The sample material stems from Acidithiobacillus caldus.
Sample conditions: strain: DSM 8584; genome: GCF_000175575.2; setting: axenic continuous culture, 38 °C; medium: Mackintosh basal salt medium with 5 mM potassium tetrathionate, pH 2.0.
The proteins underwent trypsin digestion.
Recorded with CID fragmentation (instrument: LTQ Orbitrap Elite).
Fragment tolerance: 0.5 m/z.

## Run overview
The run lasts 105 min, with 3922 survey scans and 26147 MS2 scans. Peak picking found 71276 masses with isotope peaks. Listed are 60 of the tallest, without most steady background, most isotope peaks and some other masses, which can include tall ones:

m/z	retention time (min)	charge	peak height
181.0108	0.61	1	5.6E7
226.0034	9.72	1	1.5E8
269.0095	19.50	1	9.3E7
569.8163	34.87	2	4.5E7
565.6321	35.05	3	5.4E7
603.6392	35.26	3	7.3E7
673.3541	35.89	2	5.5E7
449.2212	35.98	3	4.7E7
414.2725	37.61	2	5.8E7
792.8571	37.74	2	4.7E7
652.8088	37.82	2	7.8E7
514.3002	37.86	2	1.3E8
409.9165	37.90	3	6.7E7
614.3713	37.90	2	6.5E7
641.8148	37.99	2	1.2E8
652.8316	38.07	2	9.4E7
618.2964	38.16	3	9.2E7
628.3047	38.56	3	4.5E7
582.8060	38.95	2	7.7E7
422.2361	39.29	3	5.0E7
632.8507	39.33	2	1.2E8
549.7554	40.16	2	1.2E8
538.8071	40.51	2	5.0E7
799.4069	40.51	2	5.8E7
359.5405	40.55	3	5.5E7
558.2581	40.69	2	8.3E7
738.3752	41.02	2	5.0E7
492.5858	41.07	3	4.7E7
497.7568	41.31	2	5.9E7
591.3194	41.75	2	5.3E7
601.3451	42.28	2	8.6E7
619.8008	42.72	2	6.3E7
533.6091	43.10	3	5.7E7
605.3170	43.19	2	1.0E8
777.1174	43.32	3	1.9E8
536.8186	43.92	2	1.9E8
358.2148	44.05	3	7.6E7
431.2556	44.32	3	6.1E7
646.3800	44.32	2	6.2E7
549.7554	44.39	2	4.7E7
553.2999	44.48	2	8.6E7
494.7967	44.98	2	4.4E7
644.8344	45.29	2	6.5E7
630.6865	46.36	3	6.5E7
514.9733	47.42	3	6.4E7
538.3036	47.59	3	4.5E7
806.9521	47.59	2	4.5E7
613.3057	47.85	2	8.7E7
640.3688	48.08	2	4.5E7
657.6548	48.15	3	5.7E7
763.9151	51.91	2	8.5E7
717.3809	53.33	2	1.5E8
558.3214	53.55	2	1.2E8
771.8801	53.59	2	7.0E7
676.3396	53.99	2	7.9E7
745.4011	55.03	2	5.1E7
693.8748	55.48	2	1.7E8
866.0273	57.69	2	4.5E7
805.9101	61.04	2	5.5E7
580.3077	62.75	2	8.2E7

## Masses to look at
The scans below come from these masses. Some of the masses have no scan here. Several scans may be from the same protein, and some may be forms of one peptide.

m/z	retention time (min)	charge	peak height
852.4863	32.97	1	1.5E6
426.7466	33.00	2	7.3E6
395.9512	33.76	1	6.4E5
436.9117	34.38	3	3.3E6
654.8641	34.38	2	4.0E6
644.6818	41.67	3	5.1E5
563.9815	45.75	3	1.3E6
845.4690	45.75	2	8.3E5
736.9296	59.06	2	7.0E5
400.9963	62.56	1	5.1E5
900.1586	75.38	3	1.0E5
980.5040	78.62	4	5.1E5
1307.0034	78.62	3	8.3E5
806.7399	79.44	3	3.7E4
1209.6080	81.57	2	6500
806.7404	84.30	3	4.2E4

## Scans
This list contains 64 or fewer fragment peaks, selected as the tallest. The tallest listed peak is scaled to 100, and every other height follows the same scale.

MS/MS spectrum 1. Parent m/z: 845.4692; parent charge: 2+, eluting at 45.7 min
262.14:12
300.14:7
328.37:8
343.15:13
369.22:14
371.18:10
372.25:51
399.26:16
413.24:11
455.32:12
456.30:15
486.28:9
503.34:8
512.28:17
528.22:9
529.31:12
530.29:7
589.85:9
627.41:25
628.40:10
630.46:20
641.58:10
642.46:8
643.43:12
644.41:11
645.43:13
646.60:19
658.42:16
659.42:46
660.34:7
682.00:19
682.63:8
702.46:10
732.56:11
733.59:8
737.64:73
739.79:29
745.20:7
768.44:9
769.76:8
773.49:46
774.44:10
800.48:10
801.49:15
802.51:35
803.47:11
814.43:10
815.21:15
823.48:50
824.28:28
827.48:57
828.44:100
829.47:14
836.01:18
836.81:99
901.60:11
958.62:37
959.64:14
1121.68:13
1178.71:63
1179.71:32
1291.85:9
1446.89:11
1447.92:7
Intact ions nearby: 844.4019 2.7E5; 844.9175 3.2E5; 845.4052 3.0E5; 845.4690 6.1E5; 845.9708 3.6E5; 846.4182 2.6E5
Fragment annotation: [(773.49, "y7"), (901.60, "y8 +K"), (958.62, "y9 +G"), (1121.68, "y10 +Y"), (1178.71, "y11 +G"), (589.85, "y11^2+"), (1291.85, "y12 +I"), (646.60, "y12^2+"), (682.00, "y13^2+ +A"), (328.37, "b3 +VLD"), (399.26, "b4 +A"), (512.28, "b5 +I"), (732.56, "b7 +GY"), (1446.89, "b14"), (658.42, "y6-H2O"), (659.42, "y6-NH3"), (300.14, "a3"), (836.81, "prec-H2O^2+"), (660.34, "y6-NH3 isotope"), (774.44, "y7 isotope"), (959.64, "y9 isotope"), (1179.71, "y11 isotope"), (1447.92, "b14 isotope")]
Possible peptides:
1. VLDAIGYGKPMVTTPK (confidence 99%)
Source protein: Glycosyltransferase (BAE30_01240, A0A1E7Z2F4)

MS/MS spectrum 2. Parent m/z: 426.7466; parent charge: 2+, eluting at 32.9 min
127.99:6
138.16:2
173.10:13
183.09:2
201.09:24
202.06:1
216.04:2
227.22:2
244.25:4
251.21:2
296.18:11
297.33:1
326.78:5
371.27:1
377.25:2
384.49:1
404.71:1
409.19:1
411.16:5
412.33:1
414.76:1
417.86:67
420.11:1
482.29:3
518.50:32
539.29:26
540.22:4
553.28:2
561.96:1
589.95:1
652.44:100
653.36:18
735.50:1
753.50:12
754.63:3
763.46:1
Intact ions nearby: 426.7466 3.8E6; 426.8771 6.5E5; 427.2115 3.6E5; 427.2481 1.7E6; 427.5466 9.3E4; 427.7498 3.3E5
Fragment annotation: [(411.16, "y3 +TYK"), (482.29, "y4 +A"), (539.29, "y5 +G"), (652.44, "y6 +L"), (326.78, "y6^2+"), (753.50, "y7 +T"), (377.25, "y7^2+"), (201.09, "b2 +VT"), (371.27, "b4 +LG"), (183.09, "b2-H2O"), (296.18, "b3-H2O"), (173.10, "a2"), (417.86, "prec-H2O^2+"), (412.33, "y3 isotope"), (540.22, "y5 isotope"), (653.36, "y6 isotope"), (754.63, "y7 isotope")]
Possible peptides:
1. VTLGATYK (confidence 99%)
Source protein: Membrane protein involved in aromatic hydrocarbon degradation (BAE30_06790, A0A1E7YWZ2)

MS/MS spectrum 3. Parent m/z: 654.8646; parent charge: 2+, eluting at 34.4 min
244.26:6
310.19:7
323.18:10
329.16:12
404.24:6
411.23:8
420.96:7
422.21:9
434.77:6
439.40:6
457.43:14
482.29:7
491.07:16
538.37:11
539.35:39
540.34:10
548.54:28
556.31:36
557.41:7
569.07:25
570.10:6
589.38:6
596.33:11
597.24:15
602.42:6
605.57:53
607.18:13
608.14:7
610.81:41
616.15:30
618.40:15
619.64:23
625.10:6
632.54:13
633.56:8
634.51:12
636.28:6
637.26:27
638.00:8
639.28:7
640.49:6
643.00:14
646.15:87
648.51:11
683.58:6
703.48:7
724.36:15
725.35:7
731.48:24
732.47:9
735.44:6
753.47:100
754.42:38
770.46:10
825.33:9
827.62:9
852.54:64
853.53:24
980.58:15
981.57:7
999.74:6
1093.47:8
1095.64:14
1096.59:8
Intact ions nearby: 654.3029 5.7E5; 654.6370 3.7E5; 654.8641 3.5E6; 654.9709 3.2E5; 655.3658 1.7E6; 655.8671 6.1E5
Against scan 2, the neutral mass is about 456.24 Da heavier. Recurring here: scan 2's y3, y4, y5 and y7. Shifted by that mass, divided by the ion's charge: scan 2's b4 to 827.62 (b8 here), y7^2+ to 605.57 (y11^2+ here).
Fragment annotation: [(310.19, "y2 +YK"), (411.23, "y3 +T"), (482.29, "y4 +A"), (539.35, "y5 +G"), (753.47, "y7 +TL"), (852.54, "y8 +V"), (980.58, "y9 +K"), (491.07, "y9^2+"), (1095.64, "y10 +D"), (548.54, "y10^2+"), (605.57, "y11^2+ +N"), (329.16, "b3 +VND"), (457.43, "b4 +K"), (556.31, "b5 +V"), (770.46, "b7 +TL"), (827.62, "b8 +G"), (999.74, "b10 +AT"), (735.44, "y7-H2O"), (439.40, "b4-H2O"), (538.37, "b5-H2O"), (646.15, "prec-H2O^2+"), (540.34, "y5 isotope"), (557.41, "b5 isotope"), (754.42, "y7 isotope"), (853.53, "y8 isotope"), (1096.59, "y10 isotope")]
Possible peptides:
1. VNDKVTLGATYK (confidence 99%)
Source protein: Membrane protein involved in aromatic hydrocarbon degradation (BAE30_06790, A0A1E7YWZ2)

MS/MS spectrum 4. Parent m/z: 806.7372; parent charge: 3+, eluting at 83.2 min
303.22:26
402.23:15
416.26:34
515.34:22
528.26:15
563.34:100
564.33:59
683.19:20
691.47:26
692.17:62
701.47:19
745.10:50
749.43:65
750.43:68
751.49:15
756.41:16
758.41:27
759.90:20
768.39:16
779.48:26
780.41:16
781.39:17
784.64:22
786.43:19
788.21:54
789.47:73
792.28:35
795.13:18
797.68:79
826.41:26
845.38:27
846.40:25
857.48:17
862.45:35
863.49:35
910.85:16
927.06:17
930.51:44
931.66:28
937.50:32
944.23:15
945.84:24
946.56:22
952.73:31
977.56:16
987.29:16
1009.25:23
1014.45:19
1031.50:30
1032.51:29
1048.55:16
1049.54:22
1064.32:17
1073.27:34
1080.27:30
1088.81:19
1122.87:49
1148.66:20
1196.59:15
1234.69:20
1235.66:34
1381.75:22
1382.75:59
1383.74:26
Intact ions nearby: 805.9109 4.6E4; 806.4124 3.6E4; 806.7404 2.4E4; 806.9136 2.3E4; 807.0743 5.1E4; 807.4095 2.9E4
Fragment annotation: [(402.23, "y3 +QVR"), (515.34, "y4 +L"), (701.47, "y5 +W"), (930.51, "y7 +ND"), (768.39, "y12^2+"), (910.85, "y15^2+ +NIG"), (945.84, "y16^2+ +A"), (1088.81, "y18^2+ +WV"), (528.26, "b4"), (826.41, "b7 +ANI"), (745.10, "b13^2+"), (952.73, "b16^2+ +NDW"), (1009.25, "b17^2+ +L"), (1073.27, "b18^2+ +Q"), (1122.87, "b19^2+ +V"), (931.66, "y7 isotope")]
Possible peptides:
1. NQWVANIGTQYNVNDWLQVR (confidence 90%)
Source protein: Membrane protein involved in aromatic hydrocarbon degradation (BAE30_06790, A0A1E7YWZ2)

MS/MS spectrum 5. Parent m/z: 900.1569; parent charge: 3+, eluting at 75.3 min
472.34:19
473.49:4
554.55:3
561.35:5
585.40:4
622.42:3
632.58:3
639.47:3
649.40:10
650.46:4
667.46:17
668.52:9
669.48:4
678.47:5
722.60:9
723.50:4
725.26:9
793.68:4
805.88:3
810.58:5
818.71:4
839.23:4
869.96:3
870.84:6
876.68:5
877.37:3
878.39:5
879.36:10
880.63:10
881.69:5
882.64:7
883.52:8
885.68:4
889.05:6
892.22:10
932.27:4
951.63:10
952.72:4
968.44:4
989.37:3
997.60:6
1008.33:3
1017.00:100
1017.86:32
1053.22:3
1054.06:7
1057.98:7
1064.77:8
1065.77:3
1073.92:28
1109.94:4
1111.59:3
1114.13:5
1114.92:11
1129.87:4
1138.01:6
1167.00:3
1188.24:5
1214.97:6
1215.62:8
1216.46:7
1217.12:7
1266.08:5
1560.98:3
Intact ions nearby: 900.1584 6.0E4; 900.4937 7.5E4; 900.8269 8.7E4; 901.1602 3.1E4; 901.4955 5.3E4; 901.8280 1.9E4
Fragment annotation: [(472.34, "y4"), (585.40, "y5 +I"), (722.60, "y6 +H"), (793.68, "y7 +A"), (880.63, "y8 +S"), (951.63, "y9 +A"), (1064.77, "y10 +L"), (869.96, "y16^2+"), (1017.00, "y19^2+ +PPV"), (667.46, "b7"), (632.58, "b13^2+"), (725.26, "b15^2+ +QG"), (1114.13, "b22^2+"), (649.40, "b7-H2O"), (473.49, "y4 isotope"), (668.52, "b7 isotope"), (723.50, "y6 isotope"), (881.69, "y8 isotope"), (952.72, "y9 isotope"), (1065.77, "y10 isotope")]
Possible peptides:
1. APVGTQLPPVATMQGWLASAHIPVTR (confidence 99%)
Source protein: Protein translocase subunit SecD (secD, A0A1E7YLF4)

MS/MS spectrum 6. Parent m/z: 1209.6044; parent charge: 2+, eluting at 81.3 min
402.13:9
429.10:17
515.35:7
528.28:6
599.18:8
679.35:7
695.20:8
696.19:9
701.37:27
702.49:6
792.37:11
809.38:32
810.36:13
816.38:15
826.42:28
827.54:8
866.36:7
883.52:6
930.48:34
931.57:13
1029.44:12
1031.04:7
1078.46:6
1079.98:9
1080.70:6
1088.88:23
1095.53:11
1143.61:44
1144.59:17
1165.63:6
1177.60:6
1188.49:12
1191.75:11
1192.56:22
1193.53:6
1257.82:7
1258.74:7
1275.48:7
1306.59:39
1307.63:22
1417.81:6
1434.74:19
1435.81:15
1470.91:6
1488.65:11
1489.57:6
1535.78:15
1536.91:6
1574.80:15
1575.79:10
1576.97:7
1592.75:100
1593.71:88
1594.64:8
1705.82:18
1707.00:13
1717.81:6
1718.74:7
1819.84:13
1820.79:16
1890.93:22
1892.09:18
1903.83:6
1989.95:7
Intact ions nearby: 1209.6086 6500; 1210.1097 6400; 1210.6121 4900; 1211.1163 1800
The same neutral mass as scan 4, at another charge, but 2 min earlier. The peaks in common include that scan's b4, b7, y3, y4, y5, y7 and y18^2+.
Fragment annotation: [(402.13, "y3 +QVR"), (515.35, "y4 +L"), (701.37, "y5 +W"), (816.38, "y6 +D"), (930.48, "y7 +N"), (1029.44, "y8 +V"), (1143.61, "y9 +N"), (1306.59, "y10 +Y"), (1434.74, "y11 +Q"), (1535.78, "y12 +T"), (1592.75, "y13 +G"), (1705.82, "y14 +I"), (1819.84, "y15 +N"), (1890.93, "y16 +A"), (1989.95, "y17 +V"), (1088.88, "y18^2+ +W"), (429.10, "b3 +NQW"), (528.28, "b4 +V"), (599.18, "b5 +A"), (826.42, "b7 +NI"), (883.52, "b8 +G"), (1275.48, "b11 +TQY"), (1488.65, "b13 +NV"), (1717.81, "b15 +ND"), (1903.83, "b16 +W"), (695.20, "b6-H2O"), (696.19, "b6-NH3"), (809.38, "b7-NH3"), (866.36, "b8-NH3"), (1095.53, "b10-NH3"), (1574.80, "y13-H2O or a14"), (702.49, "y5 isotope"), (810.36, "b7-NH3 isotope"), (827.54, "b7 isotope"), (931.57, "y7 isotope"), (1144.59, "y9 isotope"), (1307.63, "y10 isotope"), (1435.81, "y11 isotope"), (1489.57, "b13 isotope"), (1536.91, "y12 isotope"), (1593.71, "y13 isotope"), (1707.00, "y14 isotope"), (1718.74, "b15 isotope"), (1820.79, "y15 isotope"), (1892.09, "y16 isotope")]
Possible peptides:
1. NQWVANIGTQYNVNDWLQVR (confidence 99%)
Source protein: Membrane protein involved in aromatic hydrocarbon degradation (BAE30_06790, A0A1E7YWZ2)

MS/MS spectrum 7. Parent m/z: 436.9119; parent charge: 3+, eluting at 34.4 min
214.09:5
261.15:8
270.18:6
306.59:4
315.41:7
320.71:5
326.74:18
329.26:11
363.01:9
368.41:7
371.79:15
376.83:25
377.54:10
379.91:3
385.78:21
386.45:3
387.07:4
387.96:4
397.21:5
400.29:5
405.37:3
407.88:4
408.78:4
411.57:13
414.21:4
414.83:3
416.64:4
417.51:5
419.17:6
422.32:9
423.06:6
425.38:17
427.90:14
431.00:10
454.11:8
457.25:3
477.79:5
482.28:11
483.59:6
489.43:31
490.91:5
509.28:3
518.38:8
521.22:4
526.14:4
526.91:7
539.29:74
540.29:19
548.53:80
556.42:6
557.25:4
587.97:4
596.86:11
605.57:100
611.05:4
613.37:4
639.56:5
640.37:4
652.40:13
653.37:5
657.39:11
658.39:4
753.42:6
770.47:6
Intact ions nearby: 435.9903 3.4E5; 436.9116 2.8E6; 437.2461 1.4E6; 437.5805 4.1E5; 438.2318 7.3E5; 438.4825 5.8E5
The same neutral mass as scan 3, in a different charge state and at about the same time. The peaks in common include that scan's b5, b7, y4, y5, y7, y9^2+, y10^2+ and y11^2+.
Fragment annotation: [(482.28, "y4"), (539.29, "y5 +G"), (652.40, "y6 +L"), (326.74, "y6^2+"), (753.42, "y7 +T"), (490.91, "y9^2+ +KV"), (548.53, "y10^2+ +D"), (605.57, "y11^2+ +N"), (214.09, "b2 +VN"), (457.25, "b4 +DK"), (556.42, "b5 +V"), (657.39, "b6 +T"), (770.47, "b7 +L"), (385.78, "b7^2+"), (376.83, "b7-H2O^2+"), (329.26, "b3 or b6^2+"), (431.00, "prec-H2O^3+"), (540.29, "y5 isotope"), (653.37, "y6 isotope"), (658.39, "b6 isotope")]
Possible peptides:
1. VNDKVTLGATYK (confidence 99%)
Source protein: Membrane protein involved in aromatic hydrocarbon degradation (BAE30_06790, A0A1E7YWZ2)

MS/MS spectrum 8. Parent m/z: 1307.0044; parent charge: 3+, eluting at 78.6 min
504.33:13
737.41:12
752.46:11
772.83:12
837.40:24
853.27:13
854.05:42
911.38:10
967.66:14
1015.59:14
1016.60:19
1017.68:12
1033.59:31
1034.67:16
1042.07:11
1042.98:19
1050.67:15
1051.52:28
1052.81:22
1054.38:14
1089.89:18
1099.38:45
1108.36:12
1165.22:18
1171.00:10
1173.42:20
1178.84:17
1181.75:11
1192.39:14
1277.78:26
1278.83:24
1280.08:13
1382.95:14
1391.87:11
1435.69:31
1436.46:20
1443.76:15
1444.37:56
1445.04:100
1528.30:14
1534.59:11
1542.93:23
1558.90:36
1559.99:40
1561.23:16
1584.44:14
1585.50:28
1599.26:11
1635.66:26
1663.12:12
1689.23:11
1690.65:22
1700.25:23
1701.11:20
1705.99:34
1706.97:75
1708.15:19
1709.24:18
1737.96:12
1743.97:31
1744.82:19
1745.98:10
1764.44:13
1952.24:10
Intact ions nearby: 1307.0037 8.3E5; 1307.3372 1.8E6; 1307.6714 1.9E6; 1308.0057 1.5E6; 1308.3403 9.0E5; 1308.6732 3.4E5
Fragment annotation: [(504.33, "y5"), (752.46, "y7 +TF"), (1050.67, "y10 +NAI"), (1178.84, "y11 +Q"), (1277.78, "y12 +V"), (1558.90, "y15 +PAI"), (1705.99, "y16 +F"), (1443.76, "y28^2+"), (1599.26, "y31^2+ +NPV"), (837.40, "b8"), (1033.59, "b10 +PV"), (1743.97, "b17"), (1435.69, "b28^2+"), (1584.44, "b31^2+ +NAI"), (1015.59, "b10-H2O"), (1016.60, "b10-NH3"), (1042.07, "b21-H2O^2+"), (1034.67, "b10 isotope"), (1278.83, "y12 isotope"), (1744.82, "b17 isotope")]
Possible peptides:
1. AGYTWGSNPVPNNSNAIAANTIFPAIVQNAITFGATQK (confidence 90%)
Source protein: Membrane protein involved in aromatic hydrocarbon degradation (BAE30_06790, A0A1E7YWZ2)

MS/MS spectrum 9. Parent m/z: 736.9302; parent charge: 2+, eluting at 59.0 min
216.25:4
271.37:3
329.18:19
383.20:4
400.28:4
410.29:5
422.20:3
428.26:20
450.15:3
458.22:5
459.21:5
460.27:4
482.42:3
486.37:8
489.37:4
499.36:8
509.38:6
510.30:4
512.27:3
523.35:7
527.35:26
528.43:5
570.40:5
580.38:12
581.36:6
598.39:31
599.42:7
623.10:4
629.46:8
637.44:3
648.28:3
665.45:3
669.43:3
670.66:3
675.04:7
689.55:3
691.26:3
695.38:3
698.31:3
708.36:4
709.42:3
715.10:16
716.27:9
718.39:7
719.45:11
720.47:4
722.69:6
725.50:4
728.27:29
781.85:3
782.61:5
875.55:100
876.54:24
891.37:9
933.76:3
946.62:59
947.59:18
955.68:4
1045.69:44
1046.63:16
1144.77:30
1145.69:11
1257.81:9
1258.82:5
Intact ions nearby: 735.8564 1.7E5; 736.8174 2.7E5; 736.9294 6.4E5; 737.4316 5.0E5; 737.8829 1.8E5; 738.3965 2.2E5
Fragment annotation: [(665.45, "y7"), (875.55, "y9 +PI"), (946.62, "y10 +A"), (1045.69, "y11 +V"), (523.35, "y11^2+"), (1144.77, "y12 +V"), (1257.81, "y13 +I"), (629.46, "y13^2+"), (216.25, "b2 +SQ"), (329.18, "b3 +I"), (428.26, "b4 +V"), (527.35, "b5 +V"), (598.39, "b6 +A"), (695.38, "b7 +P"), (955.68, "b9 +IF"), (410.29, "b4-H2O"), (509.38, "b5-H2O"), (580.38, "b6-H2O"), (400.28, "a4"), (499.36, "a5"), (570.40, "a6"), (728.27, "prec-H2O^2+"), (528.43, "b5 isotope"), (599.42, "b6 isotope"), (876.54, "y9 isotope"), (947.59, "y10 isotope"), (1046.63, "y11 isotope"), (1145.69, "y12 isotope"), (1258.82, "y13 isotope")]
Possible peptides:
1. SQIVVAPIFSGAGVK (confidence 99%)
Source protein: Glycosyltransferase (BAE30_01240, A0A1E7Z2F4)

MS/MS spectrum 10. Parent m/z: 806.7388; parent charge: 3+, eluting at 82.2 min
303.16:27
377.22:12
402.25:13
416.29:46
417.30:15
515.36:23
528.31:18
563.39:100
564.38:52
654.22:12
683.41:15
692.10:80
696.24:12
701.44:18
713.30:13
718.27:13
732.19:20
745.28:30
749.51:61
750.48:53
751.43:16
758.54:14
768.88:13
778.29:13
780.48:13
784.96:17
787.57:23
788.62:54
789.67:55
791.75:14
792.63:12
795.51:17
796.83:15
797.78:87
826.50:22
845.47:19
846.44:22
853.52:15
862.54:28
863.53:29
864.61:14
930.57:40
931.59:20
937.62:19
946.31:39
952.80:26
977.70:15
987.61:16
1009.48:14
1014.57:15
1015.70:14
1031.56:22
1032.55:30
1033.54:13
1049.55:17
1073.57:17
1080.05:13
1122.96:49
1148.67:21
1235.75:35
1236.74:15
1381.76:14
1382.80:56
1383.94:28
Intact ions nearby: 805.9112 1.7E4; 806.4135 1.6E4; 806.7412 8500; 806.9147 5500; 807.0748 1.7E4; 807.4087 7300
The same neutral mass as scan 6, at another charge. The peaks in common include that scan's b4, b7, y3, y4, y5 and y7.
Fragment annotation: [(402.25, "y3 +QVR"), (515.36, "y4 +L"), (701.44, "y5 +W"), (930.57, "y7 +ND"), (654.22, "y10^2+ +YNV"), (718.27, "y11^2+ +Q"), (768.88, "y12^2+ +T"), (796.83, "y13^2+ +G"), (853.52, "y14^2+ +I"), (946.31, "y16^2+ +AN"), (528.31, "b4"), (713.30, "b6 +AN"), (826.50, "b7 +I"), (745.28, "b13^2+"), (952.80, "b16^2+ +NDW"), (1009.48, "b17^2+ +L"), (1122.96, "b19^2+ +QV"), (683.41, "y5-H2O"), (696.24, "b6-NH3"), (931.59, "y7 isotope")]
Possible peptides:
1. NQWVANIGTQYNVNDWLQVR (confidence 99%)
Source protein: Membrane protein involved in aromatic hydrocarbon degradation (BAE30_06790, A0A1E7YWZ2)

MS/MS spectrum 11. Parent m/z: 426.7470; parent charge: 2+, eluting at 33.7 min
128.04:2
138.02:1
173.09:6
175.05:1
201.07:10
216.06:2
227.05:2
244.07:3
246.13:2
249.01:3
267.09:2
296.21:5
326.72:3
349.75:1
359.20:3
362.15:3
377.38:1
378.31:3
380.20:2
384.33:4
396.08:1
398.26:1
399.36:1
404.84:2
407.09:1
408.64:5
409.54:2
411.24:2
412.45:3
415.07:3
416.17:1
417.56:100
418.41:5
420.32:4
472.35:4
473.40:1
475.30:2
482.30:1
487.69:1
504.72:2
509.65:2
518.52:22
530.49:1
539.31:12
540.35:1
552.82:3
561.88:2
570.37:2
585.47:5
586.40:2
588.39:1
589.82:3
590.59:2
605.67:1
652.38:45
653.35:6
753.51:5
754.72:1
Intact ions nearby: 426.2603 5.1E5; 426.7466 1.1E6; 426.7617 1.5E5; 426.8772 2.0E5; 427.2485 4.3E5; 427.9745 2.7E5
The same precursor as scan 2. Shared peaks include that scan's b2, y3, y5, y6, y6^2+ and y7.
Fragment annotation: [(411.24, "y3 +TYK"), (539.31, "y5 +GA"), (652.38, "y6 +L"), (326.72, "y6^2+"), (753.51, "y7 +T"), (201.07, "b2 +VT"), (296.21, "b3-H2O"), (173.09, "a2"), (417.56, "prec-H2O^2+"), (540.35, "y5 isotope"), (653.35, "y6 isotope")]
Possible peptides:
1. VTLGATYK (confidence 95%)
Source protein: Membrane protein involved in aromatic hydrocarbon degradation (BAE30_06790, A0A1E7YWZ2)

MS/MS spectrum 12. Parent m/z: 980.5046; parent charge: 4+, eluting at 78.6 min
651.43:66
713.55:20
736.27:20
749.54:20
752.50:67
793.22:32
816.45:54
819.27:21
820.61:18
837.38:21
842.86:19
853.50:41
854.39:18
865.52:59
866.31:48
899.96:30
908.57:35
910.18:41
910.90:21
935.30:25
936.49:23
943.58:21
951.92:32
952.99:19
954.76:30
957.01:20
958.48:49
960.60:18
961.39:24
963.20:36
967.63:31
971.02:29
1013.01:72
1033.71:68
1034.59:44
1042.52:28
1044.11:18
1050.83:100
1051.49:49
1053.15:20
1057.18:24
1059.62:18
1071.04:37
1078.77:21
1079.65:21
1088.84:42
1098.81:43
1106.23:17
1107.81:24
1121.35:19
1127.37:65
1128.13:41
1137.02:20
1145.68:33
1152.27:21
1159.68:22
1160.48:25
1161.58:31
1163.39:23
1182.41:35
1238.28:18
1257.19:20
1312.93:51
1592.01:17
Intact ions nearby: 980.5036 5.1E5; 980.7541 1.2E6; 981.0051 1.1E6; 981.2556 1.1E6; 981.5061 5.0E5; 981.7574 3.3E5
Fragment annotation: [(651.43, "y6"), (752.50, "y7 +T"), (865.52, "y8 +I"), (910.18, "y17^2+"), (960.60, "y18^2+ +T"), (1053.15, "y20^2+ +AN"), (1088.84, "y21^2+ +A"), (837.38, "b8"), (943.58, "b19^2+"), (1107.81, "b22^2+ +NTI"), (1044.11, "y20-H2O^2+"), (1098.81, "b22-H2O^2+"), (1312.93, "b26-H2O^2+"), (1050.83, "y10 or b21^2+")]
Possible peptides:
1. AGYTWGSNPVPNNSNAIAANTIFPAIVQNAITFGATQK (confidence 90%)
Source protein: Membrane protein involved in aromatic hydrocarbon degradation (BAE30_06790, A0A1E7YWZ2)

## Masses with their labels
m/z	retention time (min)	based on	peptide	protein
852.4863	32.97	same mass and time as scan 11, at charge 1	VTLGATYK	Membrane protein involved in aromatic hydrocarbon degradation (A0A1E7YWZ2)
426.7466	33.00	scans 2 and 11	VTLGATYK	Membrane protein involved in aromatic hydrocarbon degradation (A0A1E7YWZ2)
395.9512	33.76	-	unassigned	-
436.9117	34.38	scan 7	VNDKVTLGATYK	Membrane protein involved in aromatic hydrocarbon degradation (A0A1E7YWZ2)
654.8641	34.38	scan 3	VNDKVTLGATYK	Membrane protein involved in aromatic hydrocarbon degradation (A0A1E7YWZ2)
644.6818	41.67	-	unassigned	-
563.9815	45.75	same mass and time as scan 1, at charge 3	VLDAIGYGKPMVTTPK	Glycosyltransferase (A0A1E7Z2F4)
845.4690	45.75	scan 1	VLDAIGYGKPMVTTPK	Glycosyltransferase (A0A1E7Z2F4)
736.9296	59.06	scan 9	SQIVVAPIFSGAGVK	Glycosyltransferase (A0A1E7Z2F4)
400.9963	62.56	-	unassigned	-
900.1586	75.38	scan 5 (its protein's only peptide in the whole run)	APVGTQLPPVATMQGWLASAHIPVTR	secD (rests on one peptide)
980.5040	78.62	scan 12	AGYTWGSNPVPNNSNAIAANTIFPAIVQNAITFGATQK	Membrane protein involved in aromatic hydrocarbon degradation (A0A1E7YWZ2)
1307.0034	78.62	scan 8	AGYTWGSNPVPNNSNAIAANTIFPAIVQNAITFGATQK	Membrane protein involved in aromatic hydrocarbon degradation (A0A1E7YWZ2)
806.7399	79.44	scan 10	NQWVANIGTQYNVNDWLQVR	Membrane protein involved in aromatic hydrocarbon degradation (A0A1E7YWZ2)
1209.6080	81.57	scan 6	NQWVANIGTQYNVNDWLQVR	Membrane protein involved in aromatic hydrocarbon degradation (A0A1E7YWZ2)
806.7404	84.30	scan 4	NQWVANIGTQYNVNDWLQVR	Membrane protein involved in aromatic hydrocarbon degradation (A0A1E7YWZ2)

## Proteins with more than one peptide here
- Scans 1 and 9: 2 peptides of Glycosyltransferase (BAE30_01240, A0A1E7Z2F4). These scans cover residues 202-216 and 219-234 of its 299 residues.
- Scans 2, 3, 4, 6, 7, 8, 10, 11 and 12: 4 peptides of Membrane protein involved in aromatic hydrocarbon degradation (BAE30_06790, A0A1E7YWZ2). These scans cover residues 231-242 and 334-391 of its 442 residues.